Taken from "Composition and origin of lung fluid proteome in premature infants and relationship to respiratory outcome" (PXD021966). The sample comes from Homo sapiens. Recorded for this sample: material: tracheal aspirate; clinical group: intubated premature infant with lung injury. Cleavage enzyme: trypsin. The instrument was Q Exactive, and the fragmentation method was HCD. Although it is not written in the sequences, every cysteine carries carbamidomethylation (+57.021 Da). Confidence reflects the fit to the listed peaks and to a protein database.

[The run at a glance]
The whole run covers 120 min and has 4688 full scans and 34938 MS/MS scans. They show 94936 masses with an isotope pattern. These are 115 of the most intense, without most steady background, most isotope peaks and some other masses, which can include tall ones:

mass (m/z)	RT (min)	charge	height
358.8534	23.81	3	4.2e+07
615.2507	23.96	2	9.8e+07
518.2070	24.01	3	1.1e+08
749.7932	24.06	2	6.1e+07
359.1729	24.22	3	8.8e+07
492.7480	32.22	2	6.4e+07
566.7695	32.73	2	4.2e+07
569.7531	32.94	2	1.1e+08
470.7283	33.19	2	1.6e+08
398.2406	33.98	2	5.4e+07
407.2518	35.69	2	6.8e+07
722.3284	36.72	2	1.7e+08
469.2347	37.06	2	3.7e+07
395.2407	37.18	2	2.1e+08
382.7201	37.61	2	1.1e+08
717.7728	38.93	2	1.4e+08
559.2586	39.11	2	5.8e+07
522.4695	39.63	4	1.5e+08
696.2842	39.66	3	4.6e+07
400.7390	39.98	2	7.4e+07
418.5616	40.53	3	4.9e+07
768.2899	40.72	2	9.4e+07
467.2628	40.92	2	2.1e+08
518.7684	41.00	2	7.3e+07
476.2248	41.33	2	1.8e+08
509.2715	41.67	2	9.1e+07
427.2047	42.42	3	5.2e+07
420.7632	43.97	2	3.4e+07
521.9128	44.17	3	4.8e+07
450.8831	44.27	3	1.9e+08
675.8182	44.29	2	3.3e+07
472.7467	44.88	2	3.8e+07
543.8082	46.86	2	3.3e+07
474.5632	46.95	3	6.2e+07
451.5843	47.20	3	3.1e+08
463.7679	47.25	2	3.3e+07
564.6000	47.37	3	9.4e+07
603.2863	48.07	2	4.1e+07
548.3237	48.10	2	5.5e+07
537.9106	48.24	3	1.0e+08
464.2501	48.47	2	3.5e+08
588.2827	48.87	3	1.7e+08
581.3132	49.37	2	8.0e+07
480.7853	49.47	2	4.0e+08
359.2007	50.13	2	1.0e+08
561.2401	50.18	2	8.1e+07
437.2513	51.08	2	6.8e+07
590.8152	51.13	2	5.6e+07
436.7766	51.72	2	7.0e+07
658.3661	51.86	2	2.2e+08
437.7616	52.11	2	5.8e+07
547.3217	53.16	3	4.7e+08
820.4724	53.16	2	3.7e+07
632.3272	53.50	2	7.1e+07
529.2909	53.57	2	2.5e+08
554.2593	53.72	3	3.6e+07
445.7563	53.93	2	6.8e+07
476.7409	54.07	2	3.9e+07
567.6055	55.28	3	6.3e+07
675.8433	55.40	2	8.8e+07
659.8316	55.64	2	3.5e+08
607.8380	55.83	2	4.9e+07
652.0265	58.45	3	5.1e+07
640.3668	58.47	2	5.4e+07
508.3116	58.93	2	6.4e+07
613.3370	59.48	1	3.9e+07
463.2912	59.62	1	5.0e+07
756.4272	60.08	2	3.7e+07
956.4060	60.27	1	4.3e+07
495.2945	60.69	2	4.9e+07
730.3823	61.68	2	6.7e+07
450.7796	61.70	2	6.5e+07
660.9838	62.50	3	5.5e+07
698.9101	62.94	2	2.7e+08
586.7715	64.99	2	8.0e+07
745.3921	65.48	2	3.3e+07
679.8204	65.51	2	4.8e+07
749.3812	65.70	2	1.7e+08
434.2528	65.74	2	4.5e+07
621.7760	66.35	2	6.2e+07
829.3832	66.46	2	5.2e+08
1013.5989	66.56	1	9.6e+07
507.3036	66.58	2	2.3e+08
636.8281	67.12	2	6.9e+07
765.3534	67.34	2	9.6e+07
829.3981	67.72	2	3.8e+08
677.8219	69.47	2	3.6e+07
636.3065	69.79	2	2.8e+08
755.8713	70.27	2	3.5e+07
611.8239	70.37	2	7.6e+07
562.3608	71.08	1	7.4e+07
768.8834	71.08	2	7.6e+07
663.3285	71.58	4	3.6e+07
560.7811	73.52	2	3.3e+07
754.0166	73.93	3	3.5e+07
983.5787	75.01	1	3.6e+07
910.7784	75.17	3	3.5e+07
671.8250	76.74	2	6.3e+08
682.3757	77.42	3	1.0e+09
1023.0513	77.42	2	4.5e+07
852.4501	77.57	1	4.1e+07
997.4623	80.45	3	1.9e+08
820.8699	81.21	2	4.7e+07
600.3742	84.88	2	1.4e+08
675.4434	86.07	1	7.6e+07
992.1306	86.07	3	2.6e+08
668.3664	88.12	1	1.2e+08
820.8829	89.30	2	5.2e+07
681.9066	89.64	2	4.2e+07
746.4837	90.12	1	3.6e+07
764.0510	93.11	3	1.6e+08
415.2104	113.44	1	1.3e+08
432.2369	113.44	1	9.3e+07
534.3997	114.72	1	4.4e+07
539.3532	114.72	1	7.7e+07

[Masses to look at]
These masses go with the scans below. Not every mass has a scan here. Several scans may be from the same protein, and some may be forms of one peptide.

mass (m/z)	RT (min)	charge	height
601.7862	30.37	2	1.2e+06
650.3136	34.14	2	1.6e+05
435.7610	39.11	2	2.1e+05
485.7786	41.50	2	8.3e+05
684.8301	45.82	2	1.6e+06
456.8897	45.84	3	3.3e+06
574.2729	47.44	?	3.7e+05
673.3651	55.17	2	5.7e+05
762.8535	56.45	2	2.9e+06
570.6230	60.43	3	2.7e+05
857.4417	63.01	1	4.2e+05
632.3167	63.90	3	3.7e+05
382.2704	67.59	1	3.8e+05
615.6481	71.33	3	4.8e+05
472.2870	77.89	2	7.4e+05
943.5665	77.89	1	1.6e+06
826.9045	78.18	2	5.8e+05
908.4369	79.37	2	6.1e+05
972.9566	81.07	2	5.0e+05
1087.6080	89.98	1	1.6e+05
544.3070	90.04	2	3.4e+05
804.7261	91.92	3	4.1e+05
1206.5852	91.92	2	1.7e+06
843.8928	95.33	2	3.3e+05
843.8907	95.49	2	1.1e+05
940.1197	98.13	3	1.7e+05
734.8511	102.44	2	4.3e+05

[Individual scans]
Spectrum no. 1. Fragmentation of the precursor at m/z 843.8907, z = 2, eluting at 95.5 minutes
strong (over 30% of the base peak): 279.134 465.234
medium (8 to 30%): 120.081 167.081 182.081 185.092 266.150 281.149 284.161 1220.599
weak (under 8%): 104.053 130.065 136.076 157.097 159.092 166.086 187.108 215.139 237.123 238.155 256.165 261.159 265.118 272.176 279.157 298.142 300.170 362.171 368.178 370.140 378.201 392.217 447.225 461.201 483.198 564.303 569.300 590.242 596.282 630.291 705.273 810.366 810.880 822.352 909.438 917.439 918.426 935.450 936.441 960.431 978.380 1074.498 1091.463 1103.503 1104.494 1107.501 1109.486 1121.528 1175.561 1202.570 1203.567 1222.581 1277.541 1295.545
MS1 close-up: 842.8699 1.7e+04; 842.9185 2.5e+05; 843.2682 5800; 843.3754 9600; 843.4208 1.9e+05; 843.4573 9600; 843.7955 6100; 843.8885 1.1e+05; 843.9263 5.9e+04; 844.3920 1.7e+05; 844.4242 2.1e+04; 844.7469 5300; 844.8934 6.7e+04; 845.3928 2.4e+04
Identified fragments:
m/z 120.081: imm F
m/z 136.076: imm Y
m/z 159.092: imm W
m/z 182.081: y1
m/z 272.176: a2
m/z 279.134: y2
m/z 300.170: b2
m/z 392.217: y3
m/z 461.201: int(PAEY)
m/z 590.242: int(PAEYE)
m/z 705.273: int(PAEYED)
m/z 1277.541: b11-H2O
m/z 1295.545: b11
Peptide call: WLPAEYEDGFSLPY
Est. probability: 50%
From: Myeloperoxidase (MPO, P05164), if the peptide is right

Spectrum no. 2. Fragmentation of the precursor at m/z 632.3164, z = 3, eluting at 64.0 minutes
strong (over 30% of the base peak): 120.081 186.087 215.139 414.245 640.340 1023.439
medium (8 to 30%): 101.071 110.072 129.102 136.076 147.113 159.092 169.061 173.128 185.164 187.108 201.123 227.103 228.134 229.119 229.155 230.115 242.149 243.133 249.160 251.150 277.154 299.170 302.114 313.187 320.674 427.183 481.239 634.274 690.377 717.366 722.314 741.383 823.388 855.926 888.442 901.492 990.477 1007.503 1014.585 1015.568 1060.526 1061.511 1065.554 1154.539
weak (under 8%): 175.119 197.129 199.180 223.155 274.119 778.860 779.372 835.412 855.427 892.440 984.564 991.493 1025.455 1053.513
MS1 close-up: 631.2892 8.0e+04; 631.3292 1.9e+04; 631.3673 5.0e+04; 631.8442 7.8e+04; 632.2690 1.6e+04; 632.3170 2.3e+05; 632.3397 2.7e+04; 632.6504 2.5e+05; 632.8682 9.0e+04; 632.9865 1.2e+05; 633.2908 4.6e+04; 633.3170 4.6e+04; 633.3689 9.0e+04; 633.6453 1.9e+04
Identified fragments:
m/z 101.071: imm Q
m/z 110.072: imm H
m/z 120.081: imm F
m/z 169.061: b2-NH3
m/z 175.119: y1
m/z 186.087: b2
m/z 299.170: b3
m/z 320.674: y6 2+
m/z 414.245: y4
m/z 640.340: y6
m/z 741.383: y7
m/z 779.372: b7
m/z 855.427: y15 2+
m/z 855.926: y15 2+ 13C
m/z 888.442: y8
m/z 892.440: b8
m/z 1154.539: b10
Peptide call: GQLLDHDLDFTPEPAAR
Est. probability: 99%
From: Myeloperoxidase (MPO, P05164)

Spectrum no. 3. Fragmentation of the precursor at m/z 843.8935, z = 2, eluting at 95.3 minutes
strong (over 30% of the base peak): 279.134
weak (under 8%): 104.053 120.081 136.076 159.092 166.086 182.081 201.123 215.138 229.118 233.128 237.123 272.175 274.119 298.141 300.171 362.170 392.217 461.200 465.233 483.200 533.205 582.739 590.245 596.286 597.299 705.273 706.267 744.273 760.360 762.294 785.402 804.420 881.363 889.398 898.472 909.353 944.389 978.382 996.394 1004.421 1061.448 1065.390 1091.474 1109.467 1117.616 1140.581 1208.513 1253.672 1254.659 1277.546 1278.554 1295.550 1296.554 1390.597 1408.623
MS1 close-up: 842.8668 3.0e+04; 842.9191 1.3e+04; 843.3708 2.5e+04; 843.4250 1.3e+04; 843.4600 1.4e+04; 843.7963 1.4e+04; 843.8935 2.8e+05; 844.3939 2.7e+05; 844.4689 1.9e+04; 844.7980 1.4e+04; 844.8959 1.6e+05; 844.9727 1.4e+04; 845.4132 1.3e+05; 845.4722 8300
Identified fragments:
m/z 120.081: imm F
m/z 136.076: imm Y
m/z 159.092: imm W
m/z 182.081: y1
m/z 201.123: int(SL)
m/z 272.175: a2
m/z 279.134: y2
m/z 300.171: b2
m/z 392.217: y3
m/z 461.200: int(PAEY)
m/z 590.245: int(PAEYE)
m/z 597.299: b5
m/z 760.360: b6
m/z 889.398: b7
m/z 1004.421: b8
m/z 1061.448: b9
m/z 1208.513: b10
m/z 1277.546: b11-H2O
m/z 1278.554: b11-H2O 13C
m/z 1295.550: b11
m/z 1296.554: b11 13C
m/z 1390.597: b12-H2O
m/z 1408.623: b12
Peptide call: WLPAEYEDGFSLPY
Est. probability: 99%
From: Myeloperoxidase (MPO, P05164)

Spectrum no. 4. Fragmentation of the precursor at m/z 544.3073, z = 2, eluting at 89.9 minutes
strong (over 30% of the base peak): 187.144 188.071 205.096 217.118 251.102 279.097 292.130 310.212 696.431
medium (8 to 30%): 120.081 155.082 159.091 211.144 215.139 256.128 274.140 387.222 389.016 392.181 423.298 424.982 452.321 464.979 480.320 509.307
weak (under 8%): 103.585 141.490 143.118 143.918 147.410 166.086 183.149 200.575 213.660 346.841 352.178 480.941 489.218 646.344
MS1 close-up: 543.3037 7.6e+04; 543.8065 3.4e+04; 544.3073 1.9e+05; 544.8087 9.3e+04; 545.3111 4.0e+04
Identified fragments:
m/z 155.082: int(GP)
m/z 183.149: int(LP-CO)
m/z 211.144: int(LP)
m/z 217.118: y2
m/z 251.102: a2
m/z 256.128: y3-H2O
m/z 274.140: y3
m/z 279.097: b2
m/z 310.212: int(PLV)
m/z 387.222: y4
m/z 392.181: b3
m/z 423.298: int(LPLV)
m/z 480.320: int(PLVLG)
m/z 696.431: y7
Peptide call: DYLPLVLGPT
Est. probability: 99%
From: Myeloperoxidase (MPO, P05164)

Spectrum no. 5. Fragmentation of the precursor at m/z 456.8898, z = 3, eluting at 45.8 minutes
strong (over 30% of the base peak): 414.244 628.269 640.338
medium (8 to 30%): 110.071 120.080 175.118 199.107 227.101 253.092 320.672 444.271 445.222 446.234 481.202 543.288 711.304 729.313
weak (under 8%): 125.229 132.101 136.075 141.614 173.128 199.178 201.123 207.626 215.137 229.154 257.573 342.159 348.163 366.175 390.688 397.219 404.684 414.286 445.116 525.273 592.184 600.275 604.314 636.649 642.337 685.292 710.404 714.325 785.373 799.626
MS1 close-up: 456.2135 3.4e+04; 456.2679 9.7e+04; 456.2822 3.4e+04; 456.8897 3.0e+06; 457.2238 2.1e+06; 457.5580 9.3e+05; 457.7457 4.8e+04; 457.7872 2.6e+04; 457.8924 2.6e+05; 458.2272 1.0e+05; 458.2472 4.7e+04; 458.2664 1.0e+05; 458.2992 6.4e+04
Against scan 2, the neutral mass is about 526.28 Da lighter. Shared peaks include scan 2's y1, y4, y6 and y6 2+. Moved by the same mass: that scan's b7 to 253.092 (b2 here), b10 to 628.269 (b5 here).
Identified fragments:
m/z 110.071: imm H
m/z 120.080: imm F
m/z 175.118: y1
m/z 199.107: int(TP)
m/z 207.626: y4 2+
m/z 227.101: int(PE)
m/z 253.092: b2
m/z 320.672: y6 2+
m/z 348.163: b3-H2O
m/z 366.175: b3
m/z 397.219: y4-NH3
m/z 404.684: b7-H2O 2+
m/z 414.244: y4
m/z 481.202: b4
m/z 525.273: y5-H2O
m/z 543.288: y5
m/z 600.275: a5
m/z 628.269: b5
m/z 640.338: y6
m/z 711.304: b6-H2O
m/z 729.313: b6
Peptide call: HDLDFTPEPAAR
Est. probability: 99%
From: Myeloperoxidase (MPO, P05164)

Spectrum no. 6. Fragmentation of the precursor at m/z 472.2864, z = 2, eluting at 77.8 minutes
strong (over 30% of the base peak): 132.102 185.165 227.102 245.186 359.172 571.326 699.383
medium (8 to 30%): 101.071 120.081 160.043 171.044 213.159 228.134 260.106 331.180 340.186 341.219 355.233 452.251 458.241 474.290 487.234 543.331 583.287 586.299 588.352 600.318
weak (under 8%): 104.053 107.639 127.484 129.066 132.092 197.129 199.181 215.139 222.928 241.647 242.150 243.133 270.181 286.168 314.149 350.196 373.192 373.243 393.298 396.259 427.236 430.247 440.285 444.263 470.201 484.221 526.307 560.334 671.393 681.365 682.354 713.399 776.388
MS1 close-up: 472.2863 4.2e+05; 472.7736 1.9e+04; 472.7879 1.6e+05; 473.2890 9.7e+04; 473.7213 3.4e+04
Identified fragments:
m/z 101.071: imm Q
m/z 104.053: imm M
m/z 129.066: int(GA)
m/z 132.102: y1
m/z 185.165: a2
m/z 213.159: b2
m/z 228.134: int(VQ)
m/z 242.150: int(QI)
m/z 245.186: y2
m/z 260.106: int(GAM)
m/z 270.181: b3
m/z 341.219: b4
m/z 355.233: y3-H2O
m/z 359.172: int(MVQ)
m/z 373.243: y3
m/z 543.331: a6
m/z 571.326: b6
m/z 671.393: a7
m/z 682.354: b7-NH3
m/z 699.383: b7
Peptide call: IVGAMVQII
Est. probability: 99%
From: Myeloperoxidase (MPO, P05164)

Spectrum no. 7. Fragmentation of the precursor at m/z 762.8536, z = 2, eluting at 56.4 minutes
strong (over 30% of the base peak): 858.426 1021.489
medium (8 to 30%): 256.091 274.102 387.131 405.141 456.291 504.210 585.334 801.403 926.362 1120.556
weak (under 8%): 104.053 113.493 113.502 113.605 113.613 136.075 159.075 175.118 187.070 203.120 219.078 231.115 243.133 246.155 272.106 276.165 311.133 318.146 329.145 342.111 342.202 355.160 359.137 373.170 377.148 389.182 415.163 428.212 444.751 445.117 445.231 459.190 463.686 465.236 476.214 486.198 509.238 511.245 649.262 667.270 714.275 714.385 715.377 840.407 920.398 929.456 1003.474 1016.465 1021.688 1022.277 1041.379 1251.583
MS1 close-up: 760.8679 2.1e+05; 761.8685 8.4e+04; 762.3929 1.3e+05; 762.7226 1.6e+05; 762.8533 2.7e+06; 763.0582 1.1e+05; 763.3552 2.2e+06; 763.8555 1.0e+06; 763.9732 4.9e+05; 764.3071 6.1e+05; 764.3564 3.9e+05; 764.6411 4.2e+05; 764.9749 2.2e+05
Identified fragments:
m/z 104.053: imm M
m/z 136.075: imm Y
m/z 159.075: a2
m/z 175.118: y1
m/z 187.070: b2
m/z 203.120: int(MV-CO)
m/z 219.078: int(SM)
m/z 231.115: int(MV)
m/z 246.155: y2
m/z 256.091: b3-H2O
m/z 274.102: b3
m/z 318.146: int(SMV)
m/z 377.148: a4
m/z 387.131: b4-H2O
m/z 389.182: int(ASMV)
m/z 405.141: b4
m/z 456.291: y4
m/z 476.214: a5
m/z 486.198: b5-H2O
m/z 504.210: b5
m/z 511.245: y9 2+
m/z 585.334: y5
m/z 649.262: b6-H2O
m/z 667.270: b6
m/z 801.403: y7
m/z 858.426: y8
m/z 1003.474: y9-H2O
m/z 1021.489: y9
m/z 1120.556: y10
Peptide call: DASMVYGSEEPLAR
Est. probability: 99%
From: Myeloperoxidase (MPO, P05164)

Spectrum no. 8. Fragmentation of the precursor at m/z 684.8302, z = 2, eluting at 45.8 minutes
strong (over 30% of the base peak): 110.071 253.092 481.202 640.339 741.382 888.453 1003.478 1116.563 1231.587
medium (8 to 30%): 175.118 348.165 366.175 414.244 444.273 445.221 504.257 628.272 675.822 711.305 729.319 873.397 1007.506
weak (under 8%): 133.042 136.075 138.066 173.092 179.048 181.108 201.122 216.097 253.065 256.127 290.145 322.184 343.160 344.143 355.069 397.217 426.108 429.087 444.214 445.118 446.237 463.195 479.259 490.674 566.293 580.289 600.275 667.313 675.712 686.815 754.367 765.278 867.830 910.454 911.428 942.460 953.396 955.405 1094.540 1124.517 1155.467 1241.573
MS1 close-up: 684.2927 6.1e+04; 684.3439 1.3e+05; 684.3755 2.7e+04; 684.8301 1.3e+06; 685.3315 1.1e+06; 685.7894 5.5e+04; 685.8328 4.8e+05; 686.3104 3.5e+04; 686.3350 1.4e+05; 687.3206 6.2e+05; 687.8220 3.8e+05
Same neutral mass as scan 5, at another charge and at about the same time. The peaks in common include that scan's b2, b3, b4, b5, b6, y1, y4 and y6.
Identified fragments:
m/z 110.071: imm H
m/z 175.118: y1
m/z 253.092: b2
m/z 344.143: int(DLD)
m/z 348.165: b3-H2O
m/z 366.175: b3
m/z 397.217: y4-NH3
m/z 414.244: y4
m/z 463.195: b4-H2O
m/z 481.202: b4
m/z 600.275: a5
m/z 628.272: b5
m/z 640.339: y6
m/z 675.822: prec-H2O 2+
m/z 711.305: b6-H2O
m/z 729.319: b6
m/z 741.382: y7
m/z 888.453: y8
m/z 955.405: b8
m/z 1003.478: y9
m/z 1116.563: y10
m/z 1231.587: y11
Peptide call: HDLDFTPEPAAR
Est. probability: 99%
From: Myeloperoxidase (MPO, P05164)

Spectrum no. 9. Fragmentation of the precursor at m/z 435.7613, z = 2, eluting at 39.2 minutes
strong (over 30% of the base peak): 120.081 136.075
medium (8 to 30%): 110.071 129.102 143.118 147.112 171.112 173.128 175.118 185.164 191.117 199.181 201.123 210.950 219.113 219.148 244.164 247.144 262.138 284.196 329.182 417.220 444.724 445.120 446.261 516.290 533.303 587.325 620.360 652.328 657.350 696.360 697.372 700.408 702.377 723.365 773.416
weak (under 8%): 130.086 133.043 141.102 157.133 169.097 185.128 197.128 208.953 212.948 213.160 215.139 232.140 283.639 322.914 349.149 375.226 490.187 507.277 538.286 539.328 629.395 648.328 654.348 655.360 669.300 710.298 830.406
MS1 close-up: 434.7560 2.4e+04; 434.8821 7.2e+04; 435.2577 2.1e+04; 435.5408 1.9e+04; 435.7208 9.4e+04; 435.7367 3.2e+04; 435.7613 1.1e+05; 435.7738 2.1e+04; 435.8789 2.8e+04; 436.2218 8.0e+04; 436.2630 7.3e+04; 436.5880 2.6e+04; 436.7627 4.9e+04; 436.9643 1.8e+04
Identified fragments:
m/z 143.118: a2
m/z 171.112: b2
m/z 175.118: y1
m/z 284.196: b3
m/z 417.220: y3
m/z 516.290: y4
m/z 587.325: y5
m/z 700.408: y6
Peptide call: GLLAVNQR
Est. probability: 80%
From: Myeloperoxidase (MPO, P05164), if the peptide is right

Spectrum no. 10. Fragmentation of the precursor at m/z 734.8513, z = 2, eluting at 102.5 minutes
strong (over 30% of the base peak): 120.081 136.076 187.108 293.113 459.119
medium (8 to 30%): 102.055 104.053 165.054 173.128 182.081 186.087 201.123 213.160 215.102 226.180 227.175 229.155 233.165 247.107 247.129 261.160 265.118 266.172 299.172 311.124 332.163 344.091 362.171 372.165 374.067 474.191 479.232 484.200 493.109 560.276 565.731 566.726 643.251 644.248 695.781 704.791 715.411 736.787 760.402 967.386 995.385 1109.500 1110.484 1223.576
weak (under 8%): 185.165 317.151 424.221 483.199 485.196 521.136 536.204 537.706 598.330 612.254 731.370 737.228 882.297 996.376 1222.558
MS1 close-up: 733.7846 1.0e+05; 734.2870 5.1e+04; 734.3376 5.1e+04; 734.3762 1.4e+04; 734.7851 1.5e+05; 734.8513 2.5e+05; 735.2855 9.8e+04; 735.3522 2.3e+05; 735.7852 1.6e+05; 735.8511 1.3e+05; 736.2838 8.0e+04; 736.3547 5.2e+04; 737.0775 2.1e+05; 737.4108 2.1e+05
Identified fragments:
m/z 104.053: imm M
m/z 120.081: imm F
m/z 173.128: a2
m/z 201.123: b2
m/z 247.129: y2
m/z 332.163: b3
m/z 479.232: b4
m/z 731.370: y6
Peptide call: SLMFMQWGQLLD
Est. probability: 80%
From: Myeloperoxidase (MPO, P05164), if the peptide is right

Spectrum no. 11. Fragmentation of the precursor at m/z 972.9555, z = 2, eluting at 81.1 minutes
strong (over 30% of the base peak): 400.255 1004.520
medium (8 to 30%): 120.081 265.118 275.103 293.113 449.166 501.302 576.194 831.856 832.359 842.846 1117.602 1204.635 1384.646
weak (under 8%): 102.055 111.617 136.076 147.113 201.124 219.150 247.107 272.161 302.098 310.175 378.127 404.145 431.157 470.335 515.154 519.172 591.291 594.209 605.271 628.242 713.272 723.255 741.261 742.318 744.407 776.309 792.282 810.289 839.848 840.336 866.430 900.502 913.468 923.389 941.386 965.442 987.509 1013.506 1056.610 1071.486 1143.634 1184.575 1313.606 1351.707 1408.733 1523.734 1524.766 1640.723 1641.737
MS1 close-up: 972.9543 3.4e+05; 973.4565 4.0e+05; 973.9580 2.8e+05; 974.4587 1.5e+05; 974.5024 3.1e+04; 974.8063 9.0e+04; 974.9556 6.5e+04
Identified fragments:
m/z 102.055: a1
m/z 120.081: imm F
m/z 136.076: imm Y
m/z 147.113: y1
m/z 201.124: int(SL)
m/z 265.118: a2
m/z 275.103: b2-H2O
m/z 293.113: b2
m/z 302.098: int(EDG)
m/z 400.255: y4
m/z 404.145: b3-H2O
m/z 449.166: int(EDGF)
m/z 501.302: y5
m/z 519.172: b4-H2O
m/z 576.194: b5-H2O
m/z 594.209: b5
m/z 605.271: int(PYGWT)
m/z 723.255: b6-H2O
m/z 744.407: y7
m/z 810.289: b7-H2O
m/z 941.386: b8
m/z 1004.520: y9
m/z 1117.602: y10
m/z 1204.635: y11
m/z 1351.707: y12
m/z 1408.733: y13
Peptide call: EYEDGFSLPYGWTPGVK
Est. probability: 99%
From: Myeloperoxidase (MPO, P05164)

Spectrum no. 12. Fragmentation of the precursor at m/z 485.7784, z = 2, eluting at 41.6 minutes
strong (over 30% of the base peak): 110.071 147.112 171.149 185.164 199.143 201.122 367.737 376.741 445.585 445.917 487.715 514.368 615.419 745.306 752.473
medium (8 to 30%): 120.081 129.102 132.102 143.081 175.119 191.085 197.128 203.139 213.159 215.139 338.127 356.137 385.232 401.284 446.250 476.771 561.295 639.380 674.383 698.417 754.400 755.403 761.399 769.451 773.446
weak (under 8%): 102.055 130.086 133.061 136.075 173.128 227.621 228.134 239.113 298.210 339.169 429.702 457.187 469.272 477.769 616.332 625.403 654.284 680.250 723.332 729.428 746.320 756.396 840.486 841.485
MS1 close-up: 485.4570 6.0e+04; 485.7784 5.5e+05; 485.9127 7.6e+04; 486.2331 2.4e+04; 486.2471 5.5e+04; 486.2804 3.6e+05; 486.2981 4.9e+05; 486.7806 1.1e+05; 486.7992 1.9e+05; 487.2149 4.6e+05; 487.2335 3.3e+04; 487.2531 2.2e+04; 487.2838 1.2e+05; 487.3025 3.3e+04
Identified fragments:
m/z 110.071: imm H
m/z 175.119: y1
m/z 191.085: a2
m/z 338.127: b3-H2O
m/z 356.137: b3
m/z 367.737: y6-H2O 2+
m/z 376.741: y6 2+
m/z 401.284: y3
m/z 457.187: b4
m/z 476.771: prec-H2O 2+
m/z 514.368: y4
m/z 615.419: y5
m/z 752.473: y6
Peptide call: SMHTLLLR
Est. probability: 98%
From: Myeloperoxidase (MPO, P05164)

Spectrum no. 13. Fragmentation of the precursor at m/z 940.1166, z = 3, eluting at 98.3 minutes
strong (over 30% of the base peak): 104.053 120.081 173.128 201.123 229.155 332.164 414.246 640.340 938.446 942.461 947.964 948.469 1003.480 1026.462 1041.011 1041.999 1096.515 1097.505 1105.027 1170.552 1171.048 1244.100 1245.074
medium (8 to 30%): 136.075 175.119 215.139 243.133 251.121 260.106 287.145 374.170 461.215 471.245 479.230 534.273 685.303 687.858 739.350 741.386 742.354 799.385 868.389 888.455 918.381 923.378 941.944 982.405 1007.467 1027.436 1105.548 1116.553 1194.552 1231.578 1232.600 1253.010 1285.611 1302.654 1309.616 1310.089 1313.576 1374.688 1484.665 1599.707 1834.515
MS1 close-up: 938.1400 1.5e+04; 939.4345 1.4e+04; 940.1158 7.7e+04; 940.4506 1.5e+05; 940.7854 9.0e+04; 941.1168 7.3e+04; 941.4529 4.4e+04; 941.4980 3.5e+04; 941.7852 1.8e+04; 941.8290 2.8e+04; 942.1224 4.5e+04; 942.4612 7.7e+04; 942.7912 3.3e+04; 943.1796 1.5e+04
Compared with scan 2, this peptide measures about 923.40 Da heavier. Shared peaks include scan 2's y1, y4, y6, y7 and y8.
Identified fragments:
m/z 104.053: imm M
m/z 120.081: imm F
m/z 173.128: a2
m/z 175.119: y1
m/z 201.123: b2
m/z 260.106: int(MQ)
m/z 332.164: b3
m/z 414.246: y4
m/z 461.215: b4-H2O
m/z 479.230: b4
m/z 640.340: y6
m/z 741.386: y7
m/z 742.354: y13 2+
m/z 888.455: y8
m/z 947.964: y17 2+
m/z 948.469: y17 2+ 13C
m/z 1003.480: y9
m/z 1041.011: y18 2+
m/z 1096.515: y19-NH3 2+
m/z 1105.027: y19 2+
m/z 1116.553: y10
m/z 1170.552: y20 2+
m/z 1171.048: y20 2+ 13C
m/z 1194.552: b20-NH3 2+
m/z 1231.578: y11
m/z 1244.100: y21 2+
m/z 1309.616: y22 2+
Peptide call: SLMFMQWGQLLDHDLDFTPEPAAR
Est. probability: 99%
From: Myeloperoxidase (MPO, P05164)

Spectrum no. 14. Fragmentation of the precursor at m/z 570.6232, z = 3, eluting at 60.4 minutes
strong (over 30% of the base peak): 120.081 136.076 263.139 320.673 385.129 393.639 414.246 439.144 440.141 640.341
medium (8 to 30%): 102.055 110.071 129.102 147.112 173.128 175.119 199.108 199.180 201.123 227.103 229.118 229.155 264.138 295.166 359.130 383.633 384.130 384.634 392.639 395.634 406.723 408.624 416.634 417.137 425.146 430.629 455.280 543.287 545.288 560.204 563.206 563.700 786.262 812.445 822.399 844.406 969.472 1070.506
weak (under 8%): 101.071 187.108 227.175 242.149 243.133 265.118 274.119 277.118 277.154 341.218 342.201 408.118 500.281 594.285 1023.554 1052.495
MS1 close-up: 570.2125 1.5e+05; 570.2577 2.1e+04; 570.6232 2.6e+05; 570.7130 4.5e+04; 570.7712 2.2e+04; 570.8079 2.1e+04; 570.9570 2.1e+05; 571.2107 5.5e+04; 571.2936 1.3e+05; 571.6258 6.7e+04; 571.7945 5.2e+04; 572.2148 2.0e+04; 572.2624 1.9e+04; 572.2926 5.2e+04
Compared with scan 2, this peptide measures about 185.08 Da lighter. Shared peaks include that scan's y1, y4, y6 and y6 2+. Moved by the same mass: that scan's b7 to 594.285 (b5 here), b10 to 969.472 (b8 here).
Identified fragments:
m/z 102.055: imm E
m/z 110.071: imm H
m/z 120.081: imm F
m/z 175.119: y1
m/z 199.180: a2
m/z 227.175: b2
m/z 263.139: y5-H2O 2+
m/z 320.673: y6 2+
m/z 342.201: b3
m/z 414.246: y4
m/z 543.287: y5
m/z 594.285: b5
m/z 640.341: y6
m/z 822.399: b7
m/z 969.472: b8
m/z 1052.495: b9-H2O
m/z 1070.506: b9
Peptide call: LLDHDLDFTPEPAAR
Est. probability: 99%
From: Myeloperoxidase (MPO, P05164)

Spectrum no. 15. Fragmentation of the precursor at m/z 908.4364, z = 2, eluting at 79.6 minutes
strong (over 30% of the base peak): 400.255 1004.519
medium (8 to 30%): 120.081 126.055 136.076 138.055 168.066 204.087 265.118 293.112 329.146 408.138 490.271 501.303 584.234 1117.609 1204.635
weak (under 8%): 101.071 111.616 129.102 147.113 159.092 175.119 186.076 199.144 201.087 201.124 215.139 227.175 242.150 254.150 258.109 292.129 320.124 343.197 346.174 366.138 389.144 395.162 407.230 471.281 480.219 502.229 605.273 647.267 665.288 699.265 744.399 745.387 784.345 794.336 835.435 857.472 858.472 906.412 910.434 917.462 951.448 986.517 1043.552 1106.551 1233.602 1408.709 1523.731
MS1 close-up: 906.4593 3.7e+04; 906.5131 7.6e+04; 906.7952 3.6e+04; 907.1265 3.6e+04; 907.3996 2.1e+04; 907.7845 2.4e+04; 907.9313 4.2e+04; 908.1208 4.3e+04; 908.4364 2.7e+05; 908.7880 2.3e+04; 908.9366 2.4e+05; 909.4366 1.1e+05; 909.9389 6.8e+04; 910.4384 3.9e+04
Compared with scan 11, the neutral mass is about 129.04 Da lighter. Recurring here: that scan's y1, y4, y5, y7, y9, y10, y11 and y13.
Identified fragments:
m/z 120.081: imm F
m/z 129.102: y1-H2O
m/z 136.076: imm Y
m/z 147.113: y1
m/z 159.092: imm W
m/z 201.124: int(SL)
m/z 254.150: int(PGV)
m/z 265.118: a2
m/z 292.129: int(GFS)
m/z 293.112: b2
m/z 320.124: int(DGF)
m/z 400.255: y4
m/z 408.138: b3
m/z 501.303: y5
m/z 605.273: int(PYGWT)
m/z 699.265: b6
m/z 744.399: y7
m/z 794.336: b7-H2O
m/z 986.517: y9-H2O
m/z 1004.519: y9
m/z 1117.609: y10
m/z 1204.635: y11
m/z 1408.709: y13
m/z 1523.731: y14
Peptide call: YEDGFSLPYGWTPGVK
Est. probability: 99%
From: Myeloperoxidase (MPO, P05164)

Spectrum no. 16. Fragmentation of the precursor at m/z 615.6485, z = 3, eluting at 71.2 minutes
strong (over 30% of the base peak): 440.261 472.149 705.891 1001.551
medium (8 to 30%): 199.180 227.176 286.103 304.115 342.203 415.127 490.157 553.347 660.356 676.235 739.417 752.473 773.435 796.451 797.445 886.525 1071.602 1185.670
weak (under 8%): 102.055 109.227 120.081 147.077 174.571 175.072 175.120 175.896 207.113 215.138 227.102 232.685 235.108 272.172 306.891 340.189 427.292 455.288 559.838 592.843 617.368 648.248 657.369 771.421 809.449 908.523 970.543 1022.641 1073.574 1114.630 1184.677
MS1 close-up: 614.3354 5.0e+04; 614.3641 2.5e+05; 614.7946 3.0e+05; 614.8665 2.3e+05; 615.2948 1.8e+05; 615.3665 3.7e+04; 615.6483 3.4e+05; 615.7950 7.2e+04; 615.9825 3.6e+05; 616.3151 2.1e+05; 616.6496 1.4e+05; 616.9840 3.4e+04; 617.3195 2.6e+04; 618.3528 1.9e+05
Identified fragments:
m/z 102.055: imm E
m/z 147.077: a2
m/z 175.072: b2
m/z 175.120: y1
m/z 286.103: b3-H2O
m/z 304.115: b3
m/z 340.189: int(PEL)
m/z 592.843: y10 2+
m/z 657.369: y11 2+
m/z 705.891: y12 2+
m/z 752.473: y6
m/z 771.421: y13 2+
m/z 970.543: y8
m/z 1071.602: y9
m/z 1184.677: y10
Peptide call: SSEMPELTSMHTLLLR
Est. probability: 99%
From: Myeloperoxidase (MPO, P05164)

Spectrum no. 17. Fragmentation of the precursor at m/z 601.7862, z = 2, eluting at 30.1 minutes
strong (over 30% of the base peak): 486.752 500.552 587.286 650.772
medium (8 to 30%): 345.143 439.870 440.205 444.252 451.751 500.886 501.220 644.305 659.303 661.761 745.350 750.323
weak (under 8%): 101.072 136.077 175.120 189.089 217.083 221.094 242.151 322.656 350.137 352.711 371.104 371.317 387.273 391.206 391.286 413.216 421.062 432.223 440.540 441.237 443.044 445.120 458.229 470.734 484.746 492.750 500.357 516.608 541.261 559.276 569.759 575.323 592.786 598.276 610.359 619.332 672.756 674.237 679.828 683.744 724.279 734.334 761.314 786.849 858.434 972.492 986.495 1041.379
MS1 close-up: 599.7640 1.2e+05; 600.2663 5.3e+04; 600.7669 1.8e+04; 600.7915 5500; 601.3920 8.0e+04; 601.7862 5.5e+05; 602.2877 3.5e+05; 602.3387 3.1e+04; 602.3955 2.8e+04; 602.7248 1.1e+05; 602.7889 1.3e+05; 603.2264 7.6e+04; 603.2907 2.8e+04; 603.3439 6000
Identified fragments:
m/z 101.072: imm Q
m/z 175.120: y1
m/z 189.089: a2
m/z 217.083: b2
m/z 322.656: y5 2+
m/z 345.143: b3
m/z 432.223: y3
m/z 458.229: b4
m/z 484.746: y8-H2O 2+
m/z 541.261: b5-H2O
m/z 559.276: b5
m/z 592.786: prec-H2O 2+
m/z 644.305: y5
m/z 745.350: y6
m/z 858.434: y7
m/z 986.495: y8
Peptide call: TDQLTPDQER
Est. probability: 99%
From: Myeloperoxidase (MPO, P05164)

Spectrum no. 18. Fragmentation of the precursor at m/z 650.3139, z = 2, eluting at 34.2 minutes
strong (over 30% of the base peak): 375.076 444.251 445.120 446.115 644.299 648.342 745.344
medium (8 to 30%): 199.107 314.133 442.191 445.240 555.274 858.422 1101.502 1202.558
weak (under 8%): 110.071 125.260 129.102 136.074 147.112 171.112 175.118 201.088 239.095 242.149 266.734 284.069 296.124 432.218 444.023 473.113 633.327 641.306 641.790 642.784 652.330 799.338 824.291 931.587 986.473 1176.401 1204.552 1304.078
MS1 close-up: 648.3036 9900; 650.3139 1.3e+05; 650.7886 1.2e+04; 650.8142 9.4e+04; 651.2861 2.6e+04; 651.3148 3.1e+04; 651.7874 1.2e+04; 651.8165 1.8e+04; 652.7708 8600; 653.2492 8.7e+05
Compared with scan 17, this peptide measures about 97.06 Da heavier. The peaks in common include that scan's y1, y3, y5, y6 and y7. Shifted by that mass: that scan's b2 to 314.133 (b3 here), b3 to 442.191 (b4 here), b4 to 555.274 (b5 here).
Identified fragments:
m/z 171.112: a2
m/z 175.118: y1
m/z 199.107: b2
m/z 296.124: b3-H2O
m/z 314.133: b3
m/z 432.218: y3
m/z 442.191: b4
m/z 555.274: b5
m/z 641.306: prec-H2O 2+
m/z 641.790: prec-NH3 2+
m/z 644.299: y5
m/z 745.344: y6
m/z 858.422: y7
m/z 1101.502: y9
m/z 1202.558: y10
Peptide call: PTDQLTPDQER
Est. probability: 99%
From: Myeloperoxidase (MPO, P05164)

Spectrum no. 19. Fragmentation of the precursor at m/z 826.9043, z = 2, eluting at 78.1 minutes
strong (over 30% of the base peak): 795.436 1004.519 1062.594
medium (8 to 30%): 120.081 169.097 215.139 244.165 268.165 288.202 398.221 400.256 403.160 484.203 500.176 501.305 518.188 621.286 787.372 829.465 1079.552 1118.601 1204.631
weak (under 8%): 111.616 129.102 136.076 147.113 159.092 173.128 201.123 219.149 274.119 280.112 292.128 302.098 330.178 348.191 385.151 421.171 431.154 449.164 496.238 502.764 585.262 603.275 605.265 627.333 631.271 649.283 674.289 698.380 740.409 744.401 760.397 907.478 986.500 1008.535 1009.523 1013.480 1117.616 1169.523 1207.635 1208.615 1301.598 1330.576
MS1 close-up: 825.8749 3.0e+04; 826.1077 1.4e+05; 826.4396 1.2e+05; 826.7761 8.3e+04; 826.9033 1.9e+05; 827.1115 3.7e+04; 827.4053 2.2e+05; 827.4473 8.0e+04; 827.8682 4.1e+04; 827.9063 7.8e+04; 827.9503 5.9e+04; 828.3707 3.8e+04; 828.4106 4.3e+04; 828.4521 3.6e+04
Against scan 15, the neutral mass is about 163.06 Da lighter. The peaks in common include scan 15's y1, y4, y5, y7, y9, y10 and y11.
Identified fragments:
m/z 120.081: imm F
m/z 129.102: y1-H2O
m/z 136.076: imm Y
m/z 147.113: y1
m/z 159.092: imm W
m/z 274.119: int(GFS-H2O)
m/z 292.128: int(GFS)
m/z 302.098: b3
m/z 330.178: int(FSL-H2O)
m/z 348.191: int(FSL)
m/z 400.256: y4
m/z 421.171: a4
m/z 431.154: b4-H2O
m/z 449.164: b4
m/z 501.305: y5
m/z 502.764: y9 2+
m/z 518.188: b5-H2O
m/z 621.286: a6
m/z 631.271: b6-H2O
m/z 649.283: b6
m/z 744.401: y7
m/z 907.478: y8
m/z 986.500: y9-H2O
m/z 1004.519: y9
m/z 1117.616: y10
m/z 1204.631: y11
Peptide call: EDGFSLPYGWTPGVK
Est. probability: 99%
From: Myeloperoxidase (MPO, P05164)

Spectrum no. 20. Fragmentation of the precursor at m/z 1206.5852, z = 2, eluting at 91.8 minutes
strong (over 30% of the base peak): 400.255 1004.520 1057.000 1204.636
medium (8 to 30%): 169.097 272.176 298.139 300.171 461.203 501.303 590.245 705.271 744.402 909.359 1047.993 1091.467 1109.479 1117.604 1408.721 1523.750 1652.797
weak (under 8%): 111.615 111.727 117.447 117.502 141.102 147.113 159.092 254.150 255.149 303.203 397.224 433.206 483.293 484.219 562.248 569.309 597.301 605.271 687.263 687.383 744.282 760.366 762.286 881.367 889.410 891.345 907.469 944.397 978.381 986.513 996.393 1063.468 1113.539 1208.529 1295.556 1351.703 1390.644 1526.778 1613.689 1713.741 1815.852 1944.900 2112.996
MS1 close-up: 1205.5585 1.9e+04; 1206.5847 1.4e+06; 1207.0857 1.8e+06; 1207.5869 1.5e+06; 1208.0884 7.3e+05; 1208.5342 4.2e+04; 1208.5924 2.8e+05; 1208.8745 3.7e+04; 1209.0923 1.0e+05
Relative to scan 11, the neutral mass is about 467.26 Da heavier. Recurring here: that scan's y4, y5, y7, y9, y10, y11, y12 and y13. Shifted by that mass: scan 11's b2 to 760.366 (b6 here).
Identified fragments:
m/z 141.102: int(PA-CO)
m/z 147.113: y1
m/z 159.092: imm W
m/z 169.097: int(PA)
m/z 254.150: int(PGV)
m/z 272.176: a2
m/z 298.139: int(PAE)
m/z 300.171: b2
m/z 303.203: y3
m/z 397.224: b3
m/z 400.255: y4
m/z 461.203: int(PAEY)
m/z 483.293: y5-H2O
m/z 501.303: y5
m/z 569.309: a5
m/z 590.245: int(PAEYE)
m/z 597.301: b5
m/z 605.271: int(PYGWT)
m/z 687.383: y6
m/z 705.271: int(PAEYED)
m/z 744.402: y7
m/z 760.366: b6
m/z 889.410: b7
m/z 907.469: y8
m/z 986.513: y9-H2O
m/z 1004.520: y9
m/z 1047.993: y19-H2O 2+
m/z 1057.000: y19 2+
m/z 1113.539: y20 2+
m/z 1117.604: y10
m/z 1204.636: y11
m/z 1208.529: b10
m/z 1295.556: b11
m/z 1351.703: y12
m/z 1390.644: b12-H2O
m/z 1408.721: y13
m/z 1523.750: y14
m/z 1652.797: y15
m/z 1815.852: y16
m/z 1944.900: y17
m/z 2112.996: y19
Peptide call: WLPAEYEDGFSLPYGWTPGVK
Est. probability: 99%
From: Myeloperoxidase (MPO, P05164)

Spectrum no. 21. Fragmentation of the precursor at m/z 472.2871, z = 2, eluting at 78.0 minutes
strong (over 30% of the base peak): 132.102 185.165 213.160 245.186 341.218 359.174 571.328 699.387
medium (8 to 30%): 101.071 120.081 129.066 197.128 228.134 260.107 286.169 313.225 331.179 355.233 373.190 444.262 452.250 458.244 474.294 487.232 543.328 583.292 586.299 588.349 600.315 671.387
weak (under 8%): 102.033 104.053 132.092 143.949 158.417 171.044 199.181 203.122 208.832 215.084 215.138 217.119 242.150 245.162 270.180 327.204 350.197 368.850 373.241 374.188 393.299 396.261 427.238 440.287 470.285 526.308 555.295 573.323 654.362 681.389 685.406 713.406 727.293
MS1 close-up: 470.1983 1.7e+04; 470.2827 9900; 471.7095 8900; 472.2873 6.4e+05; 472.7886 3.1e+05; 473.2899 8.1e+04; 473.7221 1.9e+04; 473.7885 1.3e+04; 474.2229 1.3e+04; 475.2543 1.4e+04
Same precursor as scan 6 and at about the same time. Shared peaks include scan 6's b2, b3, b4, b6, b7, y1, y2 and y3.
Identified fragments:
m/z 101.071: imm Q
m/z 104.053: imm M
m/z 129.066: int(GA)
m/z 132.102: y1
m/z 185.165: a2
m/z 213.160: b2
m/z 228.134: int(VQ)
m/z 242.150: int(QI)
m/z 245.186: y2
m/z 260.107: int(GAM)
m/z 270.180: b3
m/z 313.225: a4
m/z 341.218: b4
m/z 355.233: y3-H2O
m/z 359.174: int(MVQ)
m/z 373.241: y3
m/z 543.328: a6
m/z 571.328: b6
m/z 671.387: a7
m/z 699.387: b7
Peptide call: IVGAMVQII
Est. probability: 99%
From: Myeloperoxidase (MPO, P05164)

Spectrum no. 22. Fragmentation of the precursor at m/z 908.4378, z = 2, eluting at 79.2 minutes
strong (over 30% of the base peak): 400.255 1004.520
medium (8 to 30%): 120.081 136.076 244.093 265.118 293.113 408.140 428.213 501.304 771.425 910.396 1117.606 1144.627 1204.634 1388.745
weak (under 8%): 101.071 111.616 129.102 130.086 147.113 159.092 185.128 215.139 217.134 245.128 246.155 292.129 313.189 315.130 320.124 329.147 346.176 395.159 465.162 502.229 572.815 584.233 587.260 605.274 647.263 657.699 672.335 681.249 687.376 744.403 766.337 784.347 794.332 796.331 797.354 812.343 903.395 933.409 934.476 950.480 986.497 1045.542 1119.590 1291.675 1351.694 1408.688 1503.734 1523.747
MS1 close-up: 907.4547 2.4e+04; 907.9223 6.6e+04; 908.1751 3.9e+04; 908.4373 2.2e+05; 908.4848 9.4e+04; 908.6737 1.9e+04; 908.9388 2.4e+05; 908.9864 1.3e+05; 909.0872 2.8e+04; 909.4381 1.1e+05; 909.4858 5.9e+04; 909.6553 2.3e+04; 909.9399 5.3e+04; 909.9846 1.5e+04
The same precursor as scan 15 and at about the same time. Shared peaks include that scan's y1, y4, y5, y7, y9, y10, y11 and y14.
Identified fragments:
m/z 120.081: imm F
m/z 129.102: y1-H2O
m/z 130.086: y1-NH3
m/z 136.076: imm Y
m/z 147.113: y1
m/z 159.092: imm W
m/z 265.118: a2
m/z 292.129: int(GFS)
m/z 293.113: b2
m/z 320.124: int(DGF)
m/z 400.255: y4
m/z 408.140: b3
m/z 465.162: b4
m/z 501.304: y5
m/z 605.274: int(PYGWT)
m/z 681.249: b6-H2O
m/z 687.376: y6
m/z 744.403: y7
m/z 784.347: a7
m/z 794.332: b7-H2O
m/z 812.343: b7
m/z 1004.520: y9
m/z 1117.606: y10
m/z 1204.634: y11
m/z 1351.694: y12
m/z 1523.747: y14
Peptide call: YEDGFSLPYGWTPGVK
Est. probability: 99%
From: Myeloperoxidase (MPO, P05164)

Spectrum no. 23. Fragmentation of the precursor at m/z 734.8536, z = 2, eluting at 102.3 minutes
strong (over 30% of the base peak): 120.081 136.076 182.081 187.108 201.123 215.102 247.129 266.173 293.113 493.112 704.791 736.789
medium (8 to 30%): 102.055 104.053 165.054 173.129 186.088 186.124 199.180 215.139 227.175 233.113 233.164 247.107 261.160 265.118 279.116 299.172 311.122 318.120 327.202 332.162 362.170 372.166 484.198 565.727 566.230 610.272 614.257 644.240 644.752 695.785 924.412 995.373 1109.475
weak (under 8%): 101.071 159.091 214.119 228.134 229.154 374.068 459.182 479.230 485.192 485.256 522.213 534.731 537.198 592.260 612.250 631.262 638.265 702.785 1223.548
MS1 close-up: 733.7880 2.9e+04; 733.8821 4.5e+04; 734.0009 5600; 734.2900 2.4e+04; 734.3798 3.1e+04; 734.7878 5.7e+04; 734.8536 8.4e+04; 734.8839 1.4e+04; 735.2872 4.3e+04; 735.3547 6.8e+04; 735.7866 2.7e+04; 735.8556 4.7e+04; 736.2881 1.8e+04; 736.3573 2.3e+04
Against scan 13, the neutral mass is about 1349.64 Da lighter. The peaks in common include scan 13's b2, b3 and b4.
Identified fragments:
m/z 101.071: imm Q
m/z 104.053: imm M
m/z 120.081: imm F
m/z 159.091: imm W
m/z 173.129: a2
m/z 201.123: b2
m/z 247.129: y2
m/z 299.172: int(GQL)
m/z 332.162: b3
m/z 372.166: int(QWG)
m/z 479.230: b4
m/z 592.260: b5-H2O
m/z 610.272: b5
m/z 924.412: b7
m/z 1109.475: b9
Peptide call: SLMFMQWGQLLD
Est. probability: 85%
From: Myeloperoxidase (MPO, P05164)

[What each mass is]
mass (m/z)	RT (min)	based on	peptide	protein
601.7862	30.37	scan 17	TDQLTPDQER	MPO
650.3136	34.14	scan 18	PTDQLTPDQER	MPO
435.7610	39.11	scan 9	GLLAVNQR (uncertain)	MPO, if the peptide is right
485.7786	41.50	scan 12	SMHTLLLR	MPO
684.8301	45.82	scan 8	HDLDFTPEPAAR	MPO
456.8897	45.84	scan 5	HDLDFTPEPAAR	MPO
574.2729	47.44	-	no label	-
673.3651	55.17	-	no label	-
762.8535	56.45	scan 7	DASMVYGSEEPLAR	MPO
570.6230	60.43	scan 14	LLDHDLDFTPEPAAR	MPO
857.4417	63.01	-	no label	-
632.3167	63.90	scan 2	GQLLDHDLDFTPEPAAR	MPO
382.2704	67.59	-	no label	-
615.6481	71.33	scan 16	SSEMPELTSMHTLLLR	MPO
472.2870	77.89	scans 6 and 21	IVGAMVQII	MPO
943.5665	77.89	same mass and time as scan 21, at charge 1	IVGAMVQII	MPO
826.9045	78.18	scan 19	EDGFSLPYGWTPGVK	MPO
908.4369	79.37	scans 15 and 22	YEDGFSLPYGWTPGVK	MPO
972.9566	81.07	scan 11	EYEDGFSLPYGWTPGVK	MPO
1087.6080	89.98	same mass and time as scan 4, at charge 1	DYLPLVLGPT	MPO
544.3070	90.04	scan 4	DYLPLVLGPT	MPO
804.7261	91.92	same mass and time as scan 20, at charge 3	WLPAEYEDGFSLPYGWTPGVK	MPO
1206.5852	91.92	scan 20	WLPAEYEDGFSLPYGWTPGVK	MPO
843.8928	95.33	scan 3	WLPAEYEDGFSLPY	MPO
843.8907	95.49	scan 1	WLPAEYEDGFSLPY (only a guess)	MPO, if the peptide is right
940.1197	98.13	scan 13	SLMFMQWGQLLDHDLDFTPEPAAR	MPO
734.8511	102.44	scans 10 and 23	SLMFMQWGQLLD	MPO

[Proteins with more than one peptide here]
- Scans 2, 3, 4, 5, 6, 7, 8, 11, 12, 13, 14, 15, 16, 17, 18, 19, 20, 21, 22 and 23: 17 peptides of Myeloperoxidase (MPO, P05164). These scans cover residues 198-218, 238-272, 338-351, 406-421, 449-457 and 461-470 of its 745 residues. Scans 1, 9 and 10 may belong here too.